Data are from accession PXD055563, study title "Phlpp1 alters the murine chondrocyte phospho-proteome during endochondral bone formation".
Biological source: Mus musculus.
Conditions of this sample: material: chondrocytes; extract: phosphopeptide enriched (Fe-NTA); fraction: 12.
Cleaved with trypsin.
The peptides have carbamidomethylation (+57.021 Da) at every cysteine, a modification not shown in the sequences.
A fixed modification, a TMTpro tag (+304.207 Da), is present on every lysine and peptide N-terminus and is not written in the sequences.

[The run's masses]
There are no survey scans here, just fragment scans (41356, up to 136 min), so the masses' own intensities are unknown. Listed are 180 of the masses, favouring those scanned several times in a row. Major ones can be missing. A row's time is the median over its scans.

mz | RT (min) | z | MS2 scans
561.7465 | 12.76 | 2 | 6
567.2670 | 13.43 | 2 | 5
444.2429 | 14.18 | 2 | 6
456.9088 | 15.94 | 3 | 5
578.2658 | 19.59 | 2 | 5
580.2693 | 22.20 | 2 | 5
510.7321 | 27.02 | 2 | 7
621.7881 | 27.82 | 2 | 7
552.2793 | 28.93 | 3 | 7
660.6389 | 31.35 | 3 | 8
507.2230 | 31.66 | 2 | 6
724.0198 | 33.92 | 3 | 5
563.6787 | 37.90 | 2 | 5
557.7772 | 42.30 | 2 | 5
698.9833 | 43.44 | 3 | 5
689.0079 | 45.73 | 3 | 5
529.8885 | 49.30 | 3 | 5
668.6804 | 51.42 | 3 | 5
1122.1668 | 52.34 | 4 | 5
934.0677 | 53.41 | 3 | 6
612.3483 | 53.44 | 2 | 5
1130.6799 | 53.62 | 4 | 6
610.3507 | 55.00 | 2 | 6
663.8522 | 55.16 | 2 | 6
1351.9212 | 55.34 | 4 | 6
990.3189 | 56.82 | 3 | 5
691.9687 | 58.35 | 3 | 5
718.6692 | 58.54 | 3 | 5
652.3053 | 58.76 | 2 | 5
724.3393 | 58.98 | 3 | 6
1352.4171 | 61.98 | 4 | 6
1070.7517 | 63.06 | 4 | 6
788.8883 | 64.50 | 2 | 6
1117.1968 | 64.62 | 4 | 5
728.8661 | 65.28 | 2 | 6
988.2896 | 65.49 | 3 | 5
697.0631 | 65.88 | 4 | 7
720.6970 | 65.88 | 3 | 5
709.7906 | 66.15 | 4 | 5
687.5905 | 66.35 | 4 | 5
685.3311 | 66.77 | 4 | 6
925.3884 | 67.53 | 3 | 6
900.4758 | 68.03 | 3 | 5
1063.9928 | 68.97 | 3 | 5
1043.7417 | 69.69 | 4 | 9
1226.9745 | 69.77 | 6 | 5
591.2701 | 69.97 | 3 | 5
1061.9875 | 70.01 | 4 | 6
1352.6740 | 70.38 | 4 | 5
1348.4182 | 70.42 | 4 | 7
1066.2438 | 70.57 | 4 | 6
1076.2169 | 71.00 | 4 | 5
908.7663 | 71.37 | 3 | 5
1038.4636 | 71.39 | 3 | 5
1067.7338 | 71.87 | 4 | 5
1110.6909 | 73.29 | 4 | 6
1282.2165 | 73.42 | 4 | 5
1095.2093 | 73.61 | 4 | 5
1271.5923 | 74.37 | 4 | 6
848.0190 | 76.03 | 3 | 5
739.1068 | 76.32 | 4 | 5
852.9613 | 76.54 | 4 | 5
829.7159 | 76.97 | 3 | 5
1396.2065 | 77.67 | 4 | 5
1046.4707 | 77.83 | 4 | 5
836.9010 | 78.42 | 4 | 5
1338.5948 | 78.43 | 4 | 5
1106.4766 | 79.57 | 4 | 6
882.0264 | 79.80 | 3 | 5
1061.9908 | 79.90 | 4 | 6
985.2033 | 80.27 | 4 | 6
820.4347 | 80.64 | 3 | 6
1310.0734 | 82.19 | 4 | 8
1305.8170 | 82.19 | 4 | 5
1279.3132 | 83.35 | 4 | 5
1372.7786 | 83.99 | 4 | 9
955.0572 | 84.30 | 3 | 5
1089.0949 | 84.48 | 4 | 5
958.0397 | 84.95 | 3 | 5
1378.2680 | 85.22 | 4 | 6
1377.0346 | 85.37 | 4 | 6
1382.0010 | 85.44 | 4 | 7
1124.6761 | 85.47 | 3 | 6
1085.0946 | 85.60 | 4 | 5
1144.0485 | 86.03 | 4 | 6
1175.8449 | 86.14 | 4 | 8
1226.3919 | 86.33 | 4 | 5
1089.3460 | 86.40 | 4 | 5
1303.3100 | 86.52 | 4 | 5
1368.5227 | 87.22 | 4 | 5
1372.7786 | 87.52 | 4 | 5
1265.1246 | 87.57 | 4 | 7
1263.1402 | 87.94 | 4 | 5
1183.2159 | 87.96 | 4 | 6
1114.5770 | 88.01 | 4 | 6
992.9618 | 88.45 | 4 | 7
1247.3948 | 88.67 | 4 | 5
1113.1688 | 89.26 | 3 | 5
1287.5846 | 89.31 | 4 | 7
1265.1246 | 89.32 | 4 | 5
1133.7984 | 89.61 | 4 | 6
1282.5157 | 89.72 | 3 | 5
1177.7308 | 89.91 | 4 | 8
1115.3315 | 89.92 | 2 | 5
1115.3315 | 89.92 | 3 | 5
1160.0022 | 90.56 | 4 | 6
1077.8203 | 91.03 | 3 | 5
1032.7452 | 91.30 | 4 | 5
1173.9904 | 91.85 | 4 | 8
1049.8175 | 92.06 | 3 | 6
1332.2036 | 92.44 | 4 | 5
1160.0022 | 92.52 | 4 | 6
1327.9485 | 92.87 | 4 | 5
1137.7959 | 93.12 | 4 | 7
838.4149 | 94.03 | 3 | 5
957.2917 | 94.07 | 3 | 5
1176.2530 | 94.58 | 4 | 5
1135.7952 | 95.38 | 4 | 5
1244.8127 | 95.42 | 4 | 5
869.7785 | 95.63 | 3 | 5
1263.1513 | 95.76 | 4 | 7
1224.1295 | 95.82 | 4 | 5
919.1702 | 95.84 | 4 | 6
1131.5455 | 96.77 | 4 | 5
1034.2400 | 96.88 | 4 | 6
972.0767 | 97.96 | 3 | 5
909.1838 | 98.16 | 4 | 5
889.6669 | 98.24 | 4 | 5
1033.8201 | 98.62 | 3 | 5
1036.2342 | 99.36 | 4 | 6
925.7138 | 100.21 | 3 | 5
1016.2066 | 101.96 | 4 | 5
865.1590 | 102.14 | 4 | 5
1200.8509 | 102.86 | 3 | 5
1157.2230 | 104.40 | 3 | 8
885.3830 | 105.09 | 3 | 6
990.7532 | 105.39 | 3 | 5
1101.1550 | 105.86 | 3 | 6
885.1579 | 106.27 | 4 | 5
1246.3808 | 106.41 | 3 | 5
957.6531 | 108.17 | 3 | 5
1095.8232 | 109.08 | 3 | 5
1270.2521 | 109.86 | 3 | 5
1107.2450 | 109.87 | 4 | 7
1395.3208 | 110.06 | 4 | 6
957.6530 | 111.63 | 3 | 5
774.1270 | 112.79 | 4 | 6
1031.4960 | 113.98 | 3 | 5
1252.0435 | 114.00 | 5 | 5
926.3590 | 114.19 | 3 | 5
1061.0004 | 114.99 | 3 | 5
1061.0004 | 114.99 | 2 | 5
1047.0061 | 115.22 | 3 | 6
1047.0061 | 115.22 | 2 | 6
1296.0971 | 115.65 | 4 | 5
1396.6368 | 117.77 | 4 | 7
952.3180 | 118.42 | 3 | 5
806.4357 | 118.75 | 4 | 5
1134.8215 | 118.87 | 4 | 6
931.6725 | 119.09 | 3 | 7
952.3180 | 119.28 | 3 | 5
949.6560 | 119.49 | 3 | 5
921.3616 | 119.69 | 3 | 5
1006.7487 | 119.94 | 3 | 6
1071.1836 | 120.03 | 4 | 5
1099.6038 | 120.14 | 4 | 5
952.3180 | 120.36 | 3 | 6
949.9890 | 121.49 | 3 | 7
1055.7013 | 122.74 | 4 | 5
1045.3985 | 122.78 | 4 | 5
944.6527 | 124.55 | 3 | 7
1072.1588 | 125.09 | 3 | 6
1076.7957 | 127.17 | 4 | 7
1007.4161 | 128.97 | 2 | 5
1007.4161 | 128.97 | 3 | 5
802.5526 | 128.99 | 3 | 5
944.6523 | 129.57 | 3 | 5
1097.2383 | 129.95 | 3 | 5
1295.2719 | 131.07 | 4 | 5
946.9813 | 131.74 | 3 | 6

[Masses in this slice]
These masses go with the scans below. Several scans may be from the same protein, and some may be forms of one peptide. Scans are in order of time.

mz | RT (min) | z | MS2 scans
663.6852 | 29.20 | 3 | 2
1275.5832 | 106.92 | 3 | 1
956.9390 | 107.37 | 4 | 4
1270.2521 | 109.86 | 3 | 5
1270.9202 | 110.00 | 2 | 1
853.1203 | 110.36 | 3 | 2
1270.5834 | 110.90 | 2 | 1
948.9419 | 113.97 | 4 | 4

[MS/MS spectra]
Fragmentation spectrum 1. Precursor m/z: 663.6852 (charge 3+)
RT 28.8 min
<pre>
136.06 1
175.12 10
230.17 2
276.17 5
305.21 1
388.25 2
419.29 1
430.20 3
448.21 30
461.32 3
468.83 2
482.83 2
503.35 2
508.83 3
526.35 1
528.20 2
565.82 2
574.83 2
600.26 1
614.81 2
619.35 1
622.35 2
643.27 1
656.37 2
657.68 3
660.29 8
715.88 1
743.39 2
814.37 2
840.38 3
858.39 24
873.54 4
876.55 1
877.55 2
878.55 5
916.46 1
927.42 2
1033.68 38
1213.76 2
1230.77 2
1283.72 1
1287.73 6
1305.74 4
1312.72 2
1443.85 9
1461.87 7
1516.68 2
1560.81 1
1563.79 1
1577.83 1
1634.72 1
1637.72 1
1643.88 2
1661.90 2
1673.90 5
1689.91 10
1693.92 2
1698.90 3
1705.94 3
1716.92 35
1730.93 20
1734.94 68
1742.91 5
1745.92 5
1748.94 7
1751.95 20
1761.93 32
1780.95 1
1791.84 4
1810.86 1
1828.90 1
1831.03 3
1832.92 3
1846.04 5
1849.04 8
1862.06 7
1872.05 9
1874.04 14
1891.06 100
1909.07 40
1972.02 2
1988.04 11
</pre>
Fragment annotation:
- y1, 175.12
- cleaved tag, 305.21
- y4-H2O, 430.20
- y4, 448.21
- b1, 461.32
- b3++, 482.83
- y6-NH3, 643.27
- b6-H2O++, 656.37
- p-H2O+++, 657.68
- y6, 660.29
- y11-H3PO4++, 715.88
- y8-H2O, 840.38
- y8, 858.39
- y9-H3PO4, 927.42
- b4-H3PO4, 1033.68
- b6-NH3, 1312.72
- b8-H3PO4, 1443.85
Hits: {"RAKS[Phospho]PTPDGSER": "98%"}
Source protein: YTH domain-containing protein 1 (Ythdc1, E9Q5K9)

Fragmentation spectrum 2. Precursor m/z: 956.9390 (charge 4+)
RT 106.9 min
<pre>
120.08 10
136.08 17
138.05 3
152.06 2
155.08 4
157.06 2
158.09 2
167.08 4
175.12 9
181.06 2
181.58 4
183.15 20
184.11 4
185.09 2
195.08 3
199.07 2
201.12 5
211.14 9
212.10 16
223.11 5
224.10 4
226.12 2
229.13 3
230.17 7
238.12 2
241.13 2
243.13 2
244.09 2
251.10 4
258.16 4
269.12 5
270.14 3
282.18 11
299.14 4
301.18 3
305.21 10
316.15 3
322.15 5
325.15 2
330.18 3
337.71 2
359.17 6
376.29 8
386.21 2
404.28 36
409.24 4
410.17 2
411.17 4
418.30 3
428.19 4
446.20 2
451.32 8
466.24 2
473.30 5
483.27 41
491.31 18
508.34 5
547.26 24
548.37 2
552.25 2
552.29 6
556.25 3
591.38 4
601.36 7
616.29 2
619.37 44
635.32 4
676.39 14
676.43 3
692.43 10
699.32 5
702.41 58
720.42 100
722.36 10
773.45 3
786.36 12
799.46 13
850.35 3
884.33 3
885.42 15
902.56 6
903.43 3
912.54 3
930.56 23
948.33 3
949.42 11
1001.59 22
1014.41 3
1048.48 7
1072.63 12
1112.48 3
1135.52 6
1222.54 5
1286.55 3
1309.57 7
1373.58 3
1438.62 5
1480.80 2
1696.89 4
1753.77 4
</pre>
Fragment annotation:
- F immonium, 120.08
- Y immonium, 136.08
- internal GP, 155.08
- y1-NH3, 158.09
- y1, 175.12
- internal PI-CO, 183.15
- internal PN-CO, 184.11
- internal SL, 201.12
- internal PI, 211.14
- internal PN, 212.10
- internal PGA, 226.12
- internal LE, 243.13
- y2-CH4SO, 258.16
- internal GPN, 269.12
- internal PIA, 282.18
- cleaved tag, 305.21
- internal LSD, 316.15
- y2, 322.15
- internal PNF, 359.17
- a1, 376.29
- y4-CH4SO, 386.21
- b1, 404.28
- internal PNFS, 446.20
- b2-H2O, 473.30
- y5-CH4SO, 483.27
- b2, 491.31
- y5, 547.26
- a3, 591.38
- b3-H2O, 601.36
- y6-H3PO4, 616.29
- b3, 619.37
- a4, 692.43
- b4-H2O, 702.41
- b4, 720.42
- b5-H2O, 799.46
- y8-H3PO4, 850.35
- y8-CH4SO, 884.33
- a6, 902.56
- b6-H2O, 912.54
- b6, 930.56
- y8, 948.33
- b7, 1001.59
- b8, 1072.63
- b13-H2O, 1480.80
Hits: {"VSQTPIAAGTGPNFSLSDLESSSYYSM[Oxidation]S[Phospho]PGAM[Oxidation]R": "80%", "VSQTPIAAGTGPNFSLSDLESSSYYS[Phospho]M[Oxidation]SPGAM[Oxidation]R": "5%"}
Source protein: Nuclear factor 1 A-type (Nfia, Q02780)

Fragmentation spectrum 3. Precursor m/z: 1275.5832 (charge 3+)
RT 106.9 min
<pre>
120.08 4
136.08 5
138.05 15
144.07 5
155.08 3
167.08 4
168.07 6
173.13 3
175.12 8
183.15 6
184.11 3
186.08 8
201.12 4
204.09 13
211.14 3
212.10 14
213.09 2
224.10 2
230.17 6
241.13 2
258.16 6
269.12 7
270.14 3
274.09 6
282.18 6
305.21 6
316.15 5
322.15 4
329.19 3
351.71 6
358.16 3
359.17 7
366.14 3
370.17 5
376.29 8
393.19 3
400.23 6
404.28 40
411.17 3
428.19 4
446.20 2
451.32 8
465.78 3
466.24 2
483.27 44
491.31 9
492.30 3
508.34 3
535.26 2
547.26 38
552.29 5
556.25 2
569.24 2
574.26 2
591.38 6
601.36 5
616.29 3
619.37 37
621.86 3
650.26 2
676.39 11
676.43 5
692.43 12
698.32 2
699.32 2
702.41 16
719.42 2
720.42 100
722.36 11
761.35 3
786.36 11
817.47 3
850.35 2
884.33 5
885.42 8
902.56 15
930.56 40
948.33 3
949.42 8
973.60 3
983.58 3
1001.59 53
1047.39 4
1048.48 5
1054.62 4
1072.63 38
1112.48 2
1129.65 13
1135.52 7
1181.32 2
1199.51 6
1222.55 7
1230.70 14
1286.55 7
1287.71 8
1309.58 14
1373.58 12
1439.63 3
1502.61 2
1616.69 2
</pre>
Fragment annotation:
- F immonium, 120.08
- Y immonium, 136.08
- internal GP, 155.08
- internal SL-CO, 173.13
- y1, 175.12
- internal PI-CO, 183.15
- internal PN-CO, 184.11
- internal SL, 201.12
- internal PI, 211.14
- internal PN, 212.10
- y2-CH4SO, 258.16
- internal GPN, 269.12
- internal PIA, 282.18
- cleaved tag, 305.21
- internal LSD, 316.15
- y2, 322.15
- y3-CH4SO, 329.19
- internal DLE, 358.16
- internal PNF, 359.17
- internal TGPN, 370.17
- a1, 376.29
- y3, 393.19
- b1, 404.28
- internal PNFS, 446.20
- y5-CH4SO, 483.27
- b2, 491.31
- y5, 547.26
- a3, 591.38
- b3-H2O, 601.36
- y6-H3PO4, 616.29
- b3, 619.37
- y6-CH4SO, 650.26
- a4, 692.43
- b4-H2O, 702.41
- b4, 720.42
- b5, 817.47
- y8-H3PO4, 850.35
- y8-CH4SO, 884.33
- a6, 902.56
- b6, 930.56
- y8, 948.33
- a7, 973.60
- b7-H2O, 983.58
- b7, 1001.59
- y9-CH4SO, 1047.39
- b8-H2O, 1054.62
- b8, 1072.63
- b9, 1129.65
- b10, 1230.70
- b11, 1287.71
Hits: {"VSQTPIAAGTGPNFSLSDLESSSYYSM[Oxidation]S[Phospho]PGAM[Oxidation]R": "90%", "VSQTPIAAGTGPNFSLSDLESSSYYS[Phospho]M[Oxidation]SPGAM[Oxidation]R": "5%"}
Source protein: Nuclear factor 1 A-type (Nfia, Q02780)

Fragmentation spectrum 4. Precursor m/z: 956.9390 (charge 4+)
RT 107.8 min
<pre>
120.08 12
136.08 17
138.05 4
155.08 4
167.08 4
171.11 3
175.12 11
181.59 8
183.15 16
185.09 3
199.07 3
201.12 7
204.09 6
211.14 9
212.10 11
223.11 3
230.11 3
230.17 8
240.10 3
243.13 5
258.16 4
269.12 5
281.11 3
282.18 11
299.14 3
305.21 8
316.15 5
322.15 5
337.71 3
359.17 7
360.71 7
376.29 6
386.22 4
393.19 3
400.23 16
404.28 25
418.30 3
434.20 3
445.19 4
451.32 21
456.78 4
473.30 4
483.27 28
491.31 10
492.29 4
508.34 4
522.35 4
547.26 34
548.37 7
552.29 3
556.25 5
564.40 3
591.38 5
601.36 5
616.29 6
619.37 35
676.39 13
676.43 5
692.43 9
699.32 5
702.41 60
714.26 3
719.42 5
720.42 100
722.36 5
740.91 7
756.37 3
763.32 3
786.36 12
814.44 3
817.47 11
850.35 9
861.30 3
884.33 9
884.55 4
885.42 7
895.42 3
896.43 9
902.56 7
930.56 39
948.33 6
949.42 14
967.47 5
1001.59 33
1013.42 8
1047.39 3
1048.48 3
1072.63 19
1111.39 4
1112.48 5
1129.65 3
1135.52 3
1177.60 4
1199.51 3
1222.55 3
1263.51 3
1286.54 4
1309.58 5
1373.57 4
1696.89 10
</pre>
The same neutral mass as scan 3, in a different charge state. Shared peaks include scan 3's b7, b8, b9, y1, y2, y3, y5 and y8.
Fragment annotation:
- F immonium, 120.08
- Y immonium, 136.08
- internal GP, 155.08
- y1, 175.12
- internal PI-CO, 183.15
- internal SL, 201.12
- internal PI, 211.14
- internal PN, 212.10
- internal QT, 230.11
- internal LE, 243.13
- y2-CH4SO, 258.16
- internal GPN, 269.12
- internal PIA, 282.18
- cleaved tag, 305.21
- internal LSD, 316.15
- y2, 322.15
- internal PNF, 359.17
- a1, 376.29
- y3, 393.19
- b1, 404.28
- internal SDLE, 445.19
- b2-H2O, 473.30
- y5-CH4SO, 483.27
- b2, 491.31
- y5, 547.26
- a3, 591.38
- b3-H2O, 601.36
- y6-H3PO4, 616.29
- b3, 619.37
- a4, 692.43
- b4-H2O, 702.41
- y6, 714.26
- b4, 720.42
- y7-H3PO4, 763.32
- b5, 817.47
- y8-H3PO4, 850.35
- y7, 861.30
- y8-CH4SO, 884.33
- a6, 902.56
- b6, 930.56
- y8, 948.33
- b7, 1001.59
- y9-H3PO4, 1013.42
- y9-CH4SO, 1047.39
- b8, 1072.63
- y9, 1111.39
- b9, 1129.65
- y11-H3PO4, 1263.51
Hits: {"VSQTPIAAGTGPNFSLSDLESSSYYSM[Oxidation]S[Phospho]PGAM[Oxidation]R": "99%"}
Source protein: Nuclear factor 1 A-type (Nfia, Q02780)

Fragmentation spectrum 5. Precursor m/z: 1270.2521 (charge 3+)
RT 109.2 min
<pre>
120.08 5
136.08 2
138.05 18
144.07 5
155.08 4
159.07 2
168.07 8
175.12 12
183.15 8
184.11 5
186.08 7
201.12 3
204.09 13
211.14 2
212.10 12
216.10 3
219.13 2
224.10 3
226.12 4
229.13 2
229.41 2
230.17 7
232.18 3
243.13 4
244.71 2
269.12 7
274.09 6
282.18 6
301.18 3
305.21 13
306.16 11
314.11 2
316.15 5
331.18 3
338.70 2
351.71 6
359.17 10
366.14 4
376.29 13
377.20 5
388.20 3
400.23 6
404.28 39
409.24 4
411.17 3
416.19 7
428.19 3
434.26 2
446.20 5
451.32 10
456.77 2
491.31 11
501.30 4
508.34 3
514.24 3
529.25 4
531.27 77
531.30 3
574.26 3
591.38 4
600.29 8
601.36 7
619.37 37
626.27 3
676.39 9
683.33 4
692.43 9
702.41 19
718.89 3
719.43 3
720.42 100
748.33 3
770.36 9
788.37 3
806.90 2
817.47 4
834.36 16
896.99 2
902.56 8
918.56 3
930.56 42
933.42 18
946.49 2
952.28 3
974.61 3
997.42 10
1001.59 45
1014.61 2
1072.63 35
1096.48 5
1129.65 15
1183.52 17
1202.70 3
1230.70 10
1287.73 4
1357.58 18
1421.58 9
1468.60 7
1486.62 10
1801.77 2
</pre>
Compared with scan 4, this peptide measures about 15.99 Da lighter. The peaks in common include scan 4's b3, b4, b5, b6, b7, b8, b9 and y1. Moved by the same mass: that scan's y2 to 306.16, y3 to 377.20, y5 to 531.27.
Fragment annotation:
- F immonium, 120.08
- Y immonium, 136.08
- internal GP, 155.08
- y1, 175.12
- internal PI-CO, 183.15
- internal PN-CO, 184.11
- internal SL, 201.12
- internal PI, 211.14
- internal PN, 212.10
- internal SQ, 216.10
- internal PGA, 226.12
- internal LE, 243.13
- internal GPN, 269.12
- internal PIA, 282.18
- cleaved tag, 305.21
- y2, 306.16
- internal LSD, 316.15
- internal PNF, 359.17
- a1, 376.29
- y3, 377.20
- b1, 404.28
- internal GPNF, 416.19
- internal PNFS, 446.20
- b2, 491.31
- y5-NH3, 514.24
- y5, 531.27
- a3, 591.38
- y6-H3PO4, 600.29
- b3-H2O, 601.36
- b3, 619.37
- a4, 692.43
- b4-H2O, 702.41
- b4, 720.42
- b5, 817.47
- y8-H3PO4, 834.36
- a6, 902.56
- b6, 930.56
- y9-H3PO4, 997.42
- b7, 1001.59
- b8, 1072.63
- b9, 1129.65
- a10, 1202.70
- b10, 1230.70
- b11, 1287.73
- y13-H3PO4, 1421.58
Hits: {"VSQTPIAAGTGPNFSLSDLESSSYYSM[Oxidation]S[Phospho]PGAMR": "95%"}
Source protein: Nuclear factor 1 A-type (Nfia, Q02780)

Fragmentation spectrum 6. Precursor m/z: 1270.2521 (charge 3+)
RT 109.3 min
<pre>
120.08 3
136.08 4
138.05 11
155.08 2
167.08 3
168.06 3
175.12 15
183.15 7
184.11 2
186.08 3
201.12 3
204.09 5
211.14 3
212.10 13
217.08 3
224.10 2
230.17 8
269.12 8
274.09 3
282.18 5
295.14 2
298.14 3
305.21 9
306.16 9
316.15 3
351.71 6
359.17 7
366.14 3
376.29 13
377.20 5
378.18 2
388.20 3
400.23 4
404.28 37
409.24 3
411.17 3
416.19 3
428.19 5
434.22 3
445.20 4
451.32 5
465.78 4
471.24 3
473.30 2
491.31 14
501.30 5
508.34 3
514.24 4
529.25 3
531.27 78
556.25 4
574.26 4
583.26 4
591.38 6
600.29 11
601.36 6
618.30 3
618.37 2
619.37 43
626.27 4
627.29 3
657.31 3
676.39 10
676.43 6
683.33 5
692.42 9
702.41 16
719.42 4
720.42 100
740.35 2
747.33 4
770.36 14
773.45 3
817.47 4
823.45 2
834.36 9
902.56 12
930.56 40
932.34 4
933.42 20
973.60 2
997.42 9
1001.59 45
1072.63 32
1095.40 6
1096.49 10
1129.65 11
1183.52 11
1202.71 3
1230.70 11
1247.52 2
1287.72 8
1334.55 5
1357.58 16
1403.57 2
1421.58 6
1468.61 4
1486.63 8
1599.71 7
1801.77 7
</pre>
Same precursor as scan 5 and at about the same time. Shared peaks include that scan's b8, b9, b10, b11, y1, y2, y3 and y5.
Fragment annotation:
- F immonium, 120.08
- Y immonium, 136.08
- internal GP, 155.08
- y1, 175.12
- internal PI-CO, 183.15
- internal PN-CO, 184.11
- internal SL, 201.12
- internal PI, 211.14
- internal PN, 212.10
- internal ES, 217.08
- internal GPN, 269.12
- internal PIA, 282.18
- cleaved tag, 305.21
- y2, 306.16
- internal LSD, 316.15
- internal PNF, 359.17
- a1, 376.29
- y3, 377.20
- b1, 404.28
- internal GPNF, 416.19
- y4, 434.22
- internal SDLE, 445.20
- b2-H2O, 473.30
- b2, 491.31
- y5-NH3, 514.24
- y5, 531.27
- a3, 591.38
- y6-H3PO4, 600.29
- b3-H2O, 601.36
- b3, 619.37
- a4, 692.42
- b4-H2O, 702.41
- b4, 720.42
- y7-H3PO4, 747.33
- b5, 817.47
- y8-H3PO4, 834.36
- a6, 902.56
- b6, 930.56
- y8, 932.34
- a7, 973.60
- y9-H3PO4, 997.42
- b7, 1001.59
- b8, 1072.63
- y9, 1095.40
- b9, 1129.65
- a10, 1202.71
- b10, 1230.70
- y11-H3PO4, 1247.52
- b11, 1287.72
- y12-H3PO4, 1334.55
- y13-H3PO4, 1421.58
Hits: {"VSQTPIAAGTGPNFSLSDLESSSYYSM[Oxidation]S[Phospho]PGAMR": "90%", "VSQTPIAAGTGPNFSLSDLESSSYYS[Phospho]M[Oxidation]SPGAMR": "5%"}
Source protein: Nuclear factor 1 A-type (Nfia, Q02780)

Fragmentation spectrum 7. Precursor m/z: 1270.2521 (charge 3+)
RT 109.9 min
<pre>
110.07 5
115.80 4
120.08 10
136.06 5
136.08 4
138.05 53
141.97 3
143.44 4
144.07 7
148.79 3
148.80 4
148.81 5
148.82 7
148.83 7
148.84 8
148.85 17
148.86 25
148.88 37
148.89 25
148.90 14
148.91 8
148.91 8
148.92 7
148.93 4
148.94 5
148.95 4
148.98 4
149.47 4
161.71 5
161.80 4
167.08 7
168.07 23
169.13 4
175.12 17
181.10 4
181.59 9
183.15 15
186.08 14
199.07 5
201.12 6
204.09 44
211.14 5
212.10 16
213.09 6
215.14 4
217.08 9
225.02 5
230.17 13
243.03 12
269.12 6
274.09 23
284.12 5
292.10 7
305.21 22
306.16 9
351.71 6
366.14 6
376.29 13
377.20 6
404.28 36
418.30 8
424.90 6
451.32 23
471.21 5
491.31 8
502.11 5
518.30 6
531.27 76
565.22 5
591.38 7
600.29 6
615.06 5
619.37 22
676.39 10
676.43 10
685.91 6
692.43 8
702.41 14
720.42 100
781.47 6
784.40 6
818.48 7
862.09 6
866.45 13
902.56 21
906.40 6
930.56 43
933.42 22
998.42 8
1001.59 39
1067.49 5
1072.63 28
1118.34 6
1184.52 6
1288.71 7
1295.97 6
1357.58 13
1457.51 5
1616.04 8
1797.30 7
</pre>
Same precursor as scan 5. The peaks in common include that scan's b4, b6, b7, b8, y1, y2, y3 and y5.
Fragment annotation:
- F immonium, 120.08
- Y immonium, 136.08
- y1, 175.12
- internal GPN, 269.12
- cleaved tag, 305.21
- y2, 306.16
- a1, 376.29
- y3, 377.20
- b1, 404.28
- b2, 491.31
- y5, 531.27
- a3, 591.38
- y6-H3PO4, 600.29
- b3, 619.37
- a4, 692.43
- b4-H2O, 702.41
- b4, 720.42
- a6, 902.56
- b6, 930.56
- b7, 1001.59
- b8, 1072.63
Hits: {"VSQTPIAAGTGPNFSLSDLESSSYYSM[Oxidation]S[Phospho]PGAMR": "65%"}
Source protein: Nuclear factor 1 A-type (Nfia, Q02780), if the peptide is right

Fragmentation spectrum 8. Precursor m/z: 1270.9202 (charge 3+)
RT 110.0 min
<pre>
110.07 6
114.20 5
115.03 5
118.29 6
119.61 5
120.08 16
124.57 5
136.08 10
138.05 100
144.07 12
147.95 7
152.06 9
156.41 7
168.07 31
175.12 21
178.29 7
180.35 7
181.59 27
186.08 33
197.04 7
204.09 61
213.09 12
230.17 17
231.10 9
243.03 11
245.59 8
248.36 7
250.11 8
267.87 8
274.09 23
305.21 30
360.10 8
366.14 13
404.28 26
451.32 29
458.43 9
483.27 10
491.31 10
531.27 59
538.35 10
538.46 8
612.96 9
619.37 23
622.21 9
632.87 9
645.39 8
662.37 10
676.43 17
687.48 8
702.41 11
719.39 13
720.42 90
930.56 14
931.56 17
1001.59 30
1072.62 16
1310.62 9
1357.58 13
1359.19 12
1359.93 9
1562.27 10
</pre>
Fragment annotation:
- F immonium, 120.08
- Y immonium, 136.08
- y1, 175.12
- cleaved tag, 305.21
- b1, 404.28
- b2, 491.31
- y5, 531.27
- b3, 619.37
- b4-H2O, 702.41
- b4, 720.42
- b6, 930.56
- b6 iso1, 931.56
- b7, 1001.59
- b8, 1072.62
Hits: {"VSQTPIAAGTGPNFSLSDLESSSYYSM[Oxidation]S[Phospho]PGAMR picked at isotope +2": "35%", "VSQTPIAAGTGPNFSLSDLESSSYYS[Phospho]M[Oxidation]SPGAMR picked at isotope +2": "5%", "VSQTPIAAGT[Phospho]GPNFSLSDLESSSYYSM[Oxidation]SPGAMR picked at isotope +2": "5%", "VSQTPIAAGTGPNFSLSDLESSSY[Phospho]YSM[Oxidation]SPGAMR picked at isotope +2": "5%"}
Source protein: Nuclear factor 1 A-type (Nfia, Q02780), if the peptide is right

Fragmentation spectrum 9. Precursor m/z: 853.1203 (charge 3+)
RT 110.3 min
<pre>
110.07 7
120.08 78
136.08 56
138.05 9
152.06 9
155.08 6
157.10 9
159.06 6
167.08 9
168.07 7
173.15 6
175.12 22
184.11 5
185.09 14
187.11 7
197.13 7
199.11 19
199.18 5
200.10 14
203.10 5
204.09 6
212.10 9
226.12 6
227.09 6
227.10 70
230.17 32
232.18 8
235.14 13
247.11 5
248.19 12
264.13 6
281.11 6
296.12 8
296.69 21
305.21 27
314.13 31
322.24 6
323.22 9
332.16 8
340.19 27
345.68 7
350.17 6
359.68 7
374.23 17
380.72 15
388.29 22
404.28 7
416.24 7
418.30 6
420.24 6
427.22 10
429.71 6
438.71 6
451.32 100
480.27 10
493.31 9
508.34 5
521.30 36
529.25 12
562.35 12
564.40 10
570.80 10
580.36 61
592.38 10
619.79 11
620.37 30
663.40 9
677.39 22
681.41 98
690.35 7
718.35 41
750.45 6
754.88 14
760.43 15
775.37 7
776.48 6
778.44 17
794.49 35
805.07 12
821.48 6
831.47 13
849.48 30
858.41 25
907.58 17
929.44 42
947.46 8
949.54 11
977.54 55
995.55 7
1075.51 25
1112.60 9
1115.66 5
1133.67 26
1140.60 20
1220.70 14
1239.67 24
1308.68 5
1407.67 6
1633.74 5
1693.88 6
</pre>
Fragment annotation:
- F immonium, 120.08
- Y immonium, 136.08
- internal VG, 157.10
- internal SP-H2O, 167.08
- internal SP, 185.09
- internal VS, 187.11
- internal PE-CO, 199.11
- internal AQ, 200.10
- internal PE, 227.10
- internal SPE-H2O, 296.12
- cleaved tag, 305.21
- internal SPE, 314.13
- internal YVS-H2O, 332.16
- internal PEL, 340.19
- internal YVS, 350.17
- internal SPEL, 427.22
- y1, 451.32
- b2-H3PO4, 521.30
- y2-H2O, 562.35
- y2, 580.36
- b3-H3PO4, 620.37
- y3-H2O, 663.40
- b4-H3PO4, 677.39
- y3, 681.41
- a3, 690.35
- b3, 718.35
- b4, 775.37
- y4-H2O, 776.48
- b5-H3PO4, 778.44
- y4, 794.49
- b6-H3PO4, 849.48
- b5-H2O, 858.41
- y5, 907.58
- b6-H2O, 929.44
- b6, 947.46
- b7-H3PO4, 977.54
- b7, 1075.51
- y7-H2O, 1115.66
- y7, 1133.67
- b8-H3PO4, 1140.60
- y8, 1220.70
- b9-H3PO4, 1239.67
- b12-NH3, 1633.74
Hits: {"S[Phospho]FVGTAQYVSPELLTEK": "99%"}
Source protein: 3-phosphoinositide-dependent protein kinase 1 (Pdpk1, Q9Z2A0)

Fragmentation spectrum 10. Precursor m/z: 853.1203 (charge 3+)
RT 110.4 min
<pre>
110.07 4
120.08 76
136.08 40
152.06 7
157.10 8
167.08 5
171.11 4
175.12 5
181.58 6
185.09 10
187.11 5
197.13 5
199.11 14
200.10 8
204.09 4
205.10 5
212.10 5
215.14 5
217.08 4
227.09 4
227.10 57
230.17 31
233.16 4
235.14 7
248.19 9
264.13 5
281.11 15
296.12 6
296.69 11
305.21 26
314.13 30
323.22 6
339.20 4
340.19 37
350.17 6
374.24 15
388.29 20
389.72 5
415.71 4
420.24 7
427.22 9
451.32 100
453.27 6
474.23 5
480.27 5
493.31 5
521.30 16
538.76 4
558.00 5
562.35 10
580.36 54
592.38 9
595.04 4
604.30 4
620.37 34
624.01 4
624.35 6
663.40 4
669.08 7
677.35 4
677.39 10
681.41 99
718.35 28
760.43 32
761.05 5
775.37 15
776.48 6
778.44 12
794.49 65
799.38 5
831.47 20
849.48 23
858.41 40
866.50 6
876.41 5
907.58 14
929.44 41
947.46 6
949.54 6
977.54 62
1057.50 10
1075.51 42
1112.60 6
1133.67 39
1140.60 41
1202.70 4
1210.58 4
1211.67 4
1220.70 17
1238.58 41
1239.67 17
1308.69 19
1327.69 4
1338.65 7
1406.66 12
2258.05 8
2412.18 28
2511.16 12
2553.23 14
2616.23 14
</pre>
Same precursor as scan 9 and at about the same time. Shared peaks include that scan's b7, y1, y2, y3, y4, y5, y7 and y8.
Fragment annotation:
- F immonium, 120.08
- Y immonium, 136.08
- internal VG, 157.10
- internal SP-H2O, 167.08
- internal SP, 185.09
- internal VS, 187.11
- internal LT-H2O, 197.13
- internal PE-CO, 199.11
- internal AQ, 200.10
- internal LT, 215.14
- internal PE, 227.10
- internal SPE-H2O, 296.12
- cleaved tag, 305.21
- internal SPE, 314.13
- internal PEL, 340.19
- internal YVS, 350.17
- internal SPEL, 427.22
- y1, 451.32
- internal PELL, 453.27
- b2-H3PO4, 521.30
- y2-H2O, 562.35
- y2, 580.36
- b3-H3PO4, 620.37
- y3-H2O, 663.40
- b4-H3PO4, 677.39
- y3, 681.41
- b3, 718.35
- b4, 775.37
- y4-H2O, 776.48
- b5-H3PO4, 778.44
- y4, 794.49
- b6-H3PO4, 849.48
- b5-H2O, 858.41
- b5, 876.41
- y5, 907.58
- b6-H2O, 929.44
- b6, 947.46
- b7-H3PO4, 977.54
- b7-H2O, 1057.50
- b7, 1075.51
- y7, 1133.67
- b8-H3PO4, 1140.60
- y8-H2O, 1202.70
- a8, 1210.58
- y8, 1220.70
- b8, 1238.58
- b9-H3PO4, 1239.67
- b10-H2O, 1406.66
Hits: {"S[Phospho]FVGTAQYVSPELLTEK": "99%"}
Source protein: 3-phosphoinositide-dependent protein kinase 1 (Pdpk1, Q9Z2A0)

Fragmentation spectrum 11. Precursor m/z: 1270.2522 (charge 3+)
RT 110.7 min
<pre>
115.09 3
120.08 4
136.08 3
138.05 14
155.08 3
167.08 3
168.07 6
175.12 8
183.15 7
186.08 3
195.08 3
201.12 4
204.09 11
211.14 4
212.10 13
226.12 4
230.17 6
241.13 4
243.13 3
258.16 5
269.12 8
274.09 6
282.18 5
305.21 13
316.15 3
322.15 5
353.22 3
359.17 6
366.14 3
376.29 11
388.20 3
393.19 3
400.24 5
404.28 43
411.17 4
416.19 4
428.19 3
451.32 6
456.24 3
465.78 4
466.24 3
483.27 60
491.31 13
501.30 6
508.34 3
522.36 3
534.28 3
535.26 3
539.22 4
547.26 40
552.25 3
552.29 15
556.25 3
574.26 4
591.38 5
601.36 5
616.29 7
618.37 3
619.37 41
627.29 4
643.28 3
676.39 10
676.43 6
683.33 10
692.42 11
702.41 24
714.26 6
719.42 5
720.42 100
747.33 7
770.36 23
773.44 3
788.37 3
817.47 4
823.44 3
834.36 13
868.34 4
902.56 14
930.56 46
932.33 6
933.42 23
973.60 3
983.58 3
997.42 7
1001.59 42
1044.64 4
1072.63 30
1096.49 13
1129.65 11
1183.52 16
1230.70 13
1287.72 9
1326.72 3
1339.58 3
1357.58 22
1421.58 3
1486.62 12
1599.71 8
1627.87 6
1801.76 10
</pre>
The same precursor as scan 5. A modification may sit on another residue here, which would move the fragments between the two sites. Shared peaks include scan 5's b5, b6, b7, b8, b9, b10, b11 and y1.
Fragment annotation:
- F immonium, 120.08
- Y immonium, 136.08
- internal GP, 155.08
- y1, 175.12
- internal PI-CO, 183.15
- internal SL, 201.12
- internal PI, 211.14
- internal PN, 212.10
- internal PGA, 226.12
- internal LE, 243.13
- y2-CH4SO, 258.16
- internal GPN, 269.12
- internal PIA, 282.18
- cleaved tag, 305.21
- internal LSD, 316.15
- y2, 322.15
- internal PIAA, 353.22
- internal PNF, 359.17
- a1, 376.29
- y3, 393.19
- b1, 404.28
- internal GPNF, 416.19
- y5-CH4SO, 483.27
- b2, 491.31
- y5, 547.26
- a3, 591.38
- b3-H2O, 601.36
- y6-H3PO4, 616.29
- b3, 619.37
- a4, 692.42
- b4-H2O, 702.41
- y6, 714.26
- b4, 720.42
- y7-H3PO4, 747.33
- b5, 817.47
- y8-H3PO4, 834.36
- y8-CH4SO, 868.34
- a6, 902.56
- b6, 930.56
- y8, 932.33
- a7, 973.60
- b7-H2O, 983.58
- y9-H3PO4, 997.42
- b7, 1001.59
- a8, 1044.64
- b8, 1072.63
- b9, 1129.65
- b10, 1230.70
- b11, 1287.72
- y13-H3PO4, 1421.58
- b14-H2O, 1627.87
Hits: {"VSQTPIAAGTGPNFSLSDLESSSYYSMS[Phospho]PGAM[Oxidation]R": "99%"}
Source protein: Nuclear factor 1 A-type (Nfia, Q02780)

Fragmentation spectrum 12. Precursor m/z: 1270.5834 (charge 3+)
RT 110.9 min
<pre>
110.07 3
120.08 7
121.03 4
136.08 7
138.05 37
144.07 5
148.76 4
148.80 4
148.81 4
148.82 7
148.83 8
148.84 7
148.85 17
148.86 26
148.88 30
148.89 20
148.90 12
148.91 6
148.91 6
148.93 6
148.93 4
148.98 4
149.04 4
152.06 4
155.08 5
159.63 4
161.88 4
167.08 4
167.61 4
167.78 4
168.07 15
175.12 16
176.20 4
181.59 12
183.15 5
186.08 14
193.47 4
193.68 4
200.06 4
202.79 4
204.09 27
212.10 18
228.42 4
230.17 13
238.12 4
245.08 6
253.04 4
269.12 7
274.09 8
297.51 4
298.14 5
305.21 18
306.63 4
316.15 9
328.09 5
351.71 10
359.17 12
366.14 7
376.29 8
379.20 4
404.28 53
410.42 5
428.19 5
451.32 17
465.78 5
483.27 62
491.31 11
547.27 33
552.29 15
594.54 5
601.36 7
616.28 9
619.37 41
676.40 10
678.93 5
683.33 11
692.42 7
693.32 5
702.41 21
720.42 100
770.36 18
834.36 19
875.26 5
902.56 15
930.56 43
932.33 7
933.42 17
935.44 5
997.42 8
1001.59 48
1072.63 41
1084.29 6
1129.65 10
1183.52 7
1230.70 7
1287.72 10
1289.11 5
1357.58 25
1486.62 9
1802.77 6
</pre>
Fragment annotation:
- F immonium, 120.08
- Y immonium, 136.08
- internal GP, 155.08
- y1, 175.12
- internal PN, 212.10
- internal GPN, 269.12
- internal LSD-H2O, 298.14
- cleaved tag, 305.21
- internal LSD, 316.15
- internal PNF, 359.17
- a1, 376.29
- b1, 404.28
- y5-CH4SO, 483.27
- b2, 491.31
- y5, 547.27
- b3-H2O, 601.36
- y6-H3PO4, 616.28
- b3, 619.37
- a4, 692.42
- b4-H2O, 702.41
- b4, 720.42
- y8-H3PO4, 834.36
- a6, 902.56
- b6, 930.56
- y8, 932.33
- y9-H3PO4, 997.42
- b7, 1001.59
- b8, 1072.63
- b9, 1129.65
- b10, 1230.70
- b11, 1287.72
Hits: {"VSQTPIAAGTGPNFSLSDLESSSYYSMS[Phospho]PGAM[Oxidation]R picked at isotope +1": "85%"}
Source protein: Nuclear factor 1 A-type (Nfia, Q02780)

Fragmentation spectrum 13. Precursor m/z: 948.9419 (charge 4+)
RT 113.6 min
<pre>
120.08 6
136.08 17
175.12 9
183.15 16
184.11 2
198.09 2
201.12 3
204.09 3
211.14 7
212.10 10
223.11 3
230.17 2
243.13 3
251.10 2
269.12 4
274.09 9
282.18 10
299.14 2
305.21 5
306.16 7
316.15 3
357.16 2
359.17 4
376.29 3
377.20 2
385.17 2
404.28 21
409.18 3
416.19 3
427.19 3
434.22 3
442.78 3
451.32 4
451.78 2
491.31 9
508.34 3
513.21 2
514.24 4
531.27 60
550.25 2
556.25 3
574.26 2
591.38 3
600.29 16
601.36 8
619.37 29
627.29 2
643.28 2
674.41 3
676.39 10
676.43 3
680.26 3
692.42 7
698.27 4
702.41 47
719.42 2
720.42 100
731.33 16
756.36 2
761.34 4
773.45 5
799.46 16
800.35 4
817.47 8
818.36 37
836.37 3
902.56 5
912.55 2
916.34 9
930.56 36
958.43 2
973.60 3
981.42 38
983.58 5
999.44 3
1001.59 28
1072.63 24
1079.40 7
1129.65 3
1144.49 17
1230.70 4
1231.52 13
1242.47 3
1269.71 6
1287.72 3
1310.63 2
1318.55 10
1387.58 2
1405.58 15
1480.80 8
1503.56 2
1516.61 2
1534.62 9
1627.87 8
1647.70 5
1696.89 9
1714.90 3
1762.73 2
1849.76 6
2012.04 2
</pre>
Relative to scan 5, the neutral mass is about 16.00 Da lighter. Recurring here: scan 5's b8, b9, b10, b11, y1, y2, y3 and y5.
Fragment annotation:
- F immonium, 120.08
- Y immonium, 136.08
- y1, 175.12
- internal PI-CO, 183.15
- internal PN-CO, 184.11
- internal SL, 201.12
- internal PI, 211.14
- internal PN, 212.10
- internal SY-CO, 223.11
- internal LE, 243.13
- internal SY, 251.10
- internal GPN, 269.12
- internal PIA, 282.18
- cleaved tag, 305.21
- y2, 306.16
- internal LSD, 316.15
- internal PGAM, 357.16
- internal PNF, 359.17
- a1, 376.29
- y3, 377.20
- b1, 404.28
- internal GPNF, 416.19
- y4, 434.22
- b2, 491.31
- y5-NH3, 514.24
- y5, 531.27
- a3, 591.38
- y6-H3PO4, 600.29
- b3-H2O, 601.36
- b3, 619.37
- y6-H2O, 680.26
- a4, 692.42
- y6, 698.27
- b4-H2O, 702.41
- b4, 720.42
- y7-H3PO4, 731.33
- b5-H2O, 799.46
- b5, 817.47
- y8-H3PO4, 818.36
- a6, 902.56
- b6-H2O, 912.55
- y8, 916.34
- b6, 930.56
- a7, 973.60
- y9-H3PO4, 981.42
- b7-H2O, 983.58
- b7, 1001.59
- b8, 1072.63
- y9, 1079.40
- b9, 1129.65
- y10-H3PO4, 1144.49
- b10, 1230.70
- y11-H3PO4, 1231.52
- y10, 1242.47
- b11-H2O, 1269.71
- b11, 1287.72
- y12-H3PO4, 1318.55
- y26-H2O++, 1387.58
- y13-H3PO4, 1405.58
- b13-H2O, 1480.80
- y13, 1503.56
- y14-H3PO4, 1534.62
- b14-H2O, 1627.87
- y15-H3PO4, 1647.70
- b15-H2O, 1714.90
- y16-H3PO4, 1762.73
- y17-H3PO4, 1849.76
Hits: {"VSQTPIAAGTGPNFSLSDLESSSYYSMS[Phospho]PGAMR": "99%"}
Source protein: Nuclear factor 1 A-type (Nfia, Q02780)

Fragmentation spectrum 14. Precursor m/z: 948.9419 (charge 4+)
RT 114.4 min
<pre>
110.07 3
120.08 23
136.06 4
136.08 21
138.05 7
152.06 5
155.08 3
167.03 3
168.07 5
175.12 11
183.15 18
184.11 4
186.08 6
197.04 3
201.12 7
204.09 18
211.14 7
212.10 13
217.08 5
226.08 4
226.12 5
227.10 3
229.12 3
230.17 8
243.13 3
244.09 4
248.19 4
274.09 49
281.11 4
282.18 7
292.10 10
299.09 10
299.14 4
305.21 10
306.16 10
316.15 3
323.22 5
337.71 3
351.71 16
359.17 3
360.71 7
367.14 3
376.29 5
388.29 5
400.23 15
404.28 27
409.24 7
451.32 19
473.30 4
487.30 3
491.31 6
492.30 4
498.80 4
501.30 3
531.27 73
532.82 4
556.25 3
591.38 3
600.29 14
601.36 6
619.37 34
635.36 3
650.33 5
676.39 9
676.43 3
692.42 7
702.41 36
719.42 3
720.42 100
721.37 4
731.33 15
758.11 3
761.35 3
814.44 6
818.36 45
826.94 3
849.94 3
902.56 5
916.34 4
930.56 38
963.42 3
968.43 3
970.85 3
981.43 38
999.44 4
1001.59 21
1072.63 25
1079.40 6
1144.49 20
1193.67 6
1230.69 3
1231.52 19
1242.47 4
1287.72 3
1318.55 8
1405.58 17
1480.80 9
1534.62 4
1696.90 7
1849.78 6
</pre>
Same precursor as scan 13. Recurring here: scan 13's b10, b11, y1, y2, y5, y8, y9 and y10.
Fragment annotation:
- F immonium, 120.08
- Y immonium, 136.08
- internal GP, 155.08
- y1, 175.12
- internal PI-CO, 183.15
- internal PN-CO, 184.11
- internal SL, 201.12
- internal PI, 211.14
- internal PN, 212.10
- internal ES, 217.08
- internal PGA, 226.12
- internal DL, 229.12
- internal LE, 243.13
- internal PIA, 282.18
- cleaved tag, 305.21
- y2, 306.16
- internal LSD, 316.15
- internal PNF, 359.17
- a1, 376.29
- b1, 404.28
- b2-H2O, 473.30
- b2, 491.31
- y5, 531.27
- a3, 591.38
- y6-H3PO4, 600.29
- b3-H2O, 601.36
- b3, 619.37
- a4, 692.42
- b4-H2O, 702.41
- b4, 720.42
- y7-H3PO4, 731.33
- y8-H3PO4, 818.36
- a6, 902.56
- y8, 916.34
- b6, 930.56
- y9-H3PO4, 981.43
- b7, 1001.59
- b8, 1072.63
- y9, 1079.40
- y10-H3PO4, 1144.49
- b10, 1230.69
- y11-H3PO4, 1231.52
- y10, 1242.47
- b11, 1287.72
- y12-H3PO4, 1318.55
- y13-H3PO4, 1405.58
- b13-H2O, 1480.80
- y14-H3PO4, 1534.62
- y17-H3PO4, 1849.78
Hits: {"VSQTPIAAGTGPNFSLSDLESSSYYSMS[Phospho]PGAMR": "99%"}
Source protein: Nuclear factor 1 A-type (Nfia, Q02780)

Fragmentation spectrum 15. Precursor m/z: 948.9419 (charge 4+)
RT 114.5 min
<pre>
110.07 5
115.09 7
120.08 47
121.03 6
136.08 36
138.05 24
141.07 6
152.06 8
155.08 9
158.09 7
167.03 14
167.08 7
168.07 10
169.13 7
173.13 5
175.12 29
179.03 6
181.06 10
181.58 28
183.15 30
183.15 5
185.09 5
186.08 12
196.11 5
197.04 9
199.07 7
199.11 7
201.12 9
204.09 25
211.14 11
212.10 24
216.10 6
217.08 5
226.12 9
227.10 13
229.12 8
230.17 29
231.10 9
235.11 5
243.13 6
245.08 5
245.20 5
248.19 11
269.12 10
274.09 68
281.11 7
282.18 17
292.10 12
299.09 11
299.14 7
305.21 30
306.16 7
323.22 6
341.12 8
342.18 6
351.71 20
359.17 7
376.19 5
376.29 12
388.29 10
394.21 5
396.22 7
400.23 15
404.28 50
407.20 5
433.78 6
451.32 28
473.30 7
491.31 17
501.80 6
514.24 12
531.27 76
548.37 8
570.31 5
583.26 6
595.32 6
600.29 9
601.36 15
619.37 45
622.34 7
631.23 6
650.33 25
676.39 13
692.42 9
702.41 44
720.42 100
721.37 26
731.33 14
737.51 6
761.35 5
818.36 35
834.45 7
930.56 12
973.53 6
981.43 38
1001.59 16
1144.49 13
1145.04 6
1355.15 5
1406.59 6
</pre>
Same precursor as scan 13. Shared peaks include scan 13's b2, b3, b4, b6, b7, y1, y2 and y5.
Fragment annotation:
- F immonium, 120.08
- Y immonium, 136.08
- internal GP, 155.08
- y1-NH3, 158.09
- internal SL-CO, 173.13
- y1, 175.12
- internal PI-CO, 183.15
- internal ES-H2O, 199.07
- internal TP, 199.11
- internal SL, 201.12
- internal PI, 211.14
- internal PN, 212.10
- internal SQ, 216.10
- internal ES, 217.08
- internal PGA, 226.12
- internal DL, 229.12
- internal FS, 235.11
- internal LE, 243.13
- internal GPN, 269.12
- internal PIA, 282.18
- cleaved tag, 305.21
- y2, 306.16
- y6-NH3++, 341.12
- internal PNF, 359.17
- a1, 376.29
- b1, 404.28
- b2-H2O, 473.30
- b2, 491.31
- y5-NH3, 514.24
- y5, 531.27
- y6-H3PO4, 600.29
- b3-H2O, 601.36
- b3, 619.37
- a4, 692.42
- b4-H2O, 702.41
- b4, 720.42
- y7-H3PO4, 731.33
- y8-H3PO4, 818.36
- b6, 930.56
- y9-H3PO4, 981.43
- b7, 1001.59
- y10-H3PO4, 1144.49
Hits: {"VSQTPIAAGTGPNFSLSDLESSSYYSMS[Phospho]PGAMR": "90%"}
Source protein: Nuclear factor 1 A-type (Nfia, Q02780)

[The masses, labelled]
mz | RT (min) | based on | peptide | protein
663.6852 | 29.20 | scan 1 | RAKS[Phospho]PTPDGSER | Ythdc1
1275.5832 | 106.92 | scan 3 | VSQTPIAAGTGPNFSLSDLESSSYYSM[Oxidation]S[Phospho]PGAM[Oxidation]R (site uncertain) | Nfia
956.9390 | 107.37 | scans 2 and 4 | VSQTPIAAGTGPNFSLSDLESSSYYSM[Oxidation]S[Phospho]PGAM[Oxidation]R | Nfia
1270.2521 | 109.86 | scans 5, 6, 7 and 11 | VSQTPIAAGTGPNFSLSDLESSSYYSMS[Phospho]PGAM[Oxidation]R | Nfia
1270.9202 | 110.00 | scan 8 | VSQTPIAAGTGPNFSLSDLESSSYYSM[Oxidation]S[Phospho]PGAMR picked at isotope +2 (only a guess) | Nfia, if the peptide is right
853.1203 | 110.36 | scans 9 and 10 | S[Phospho]FVGTAQYVSPELLTEK | Pdpk1
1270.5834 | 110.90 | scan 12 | VSQTPIAAGTGPNFSLSDLESSSYYSMS[Phospho]PGAM[Oxidation]R picked at isotope +1 | Nfia
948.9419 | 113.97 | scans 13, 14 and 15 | VSQTPIAAGTGPNFSLSDLESSSYYSMS[Phospho]PGAMR | Nfia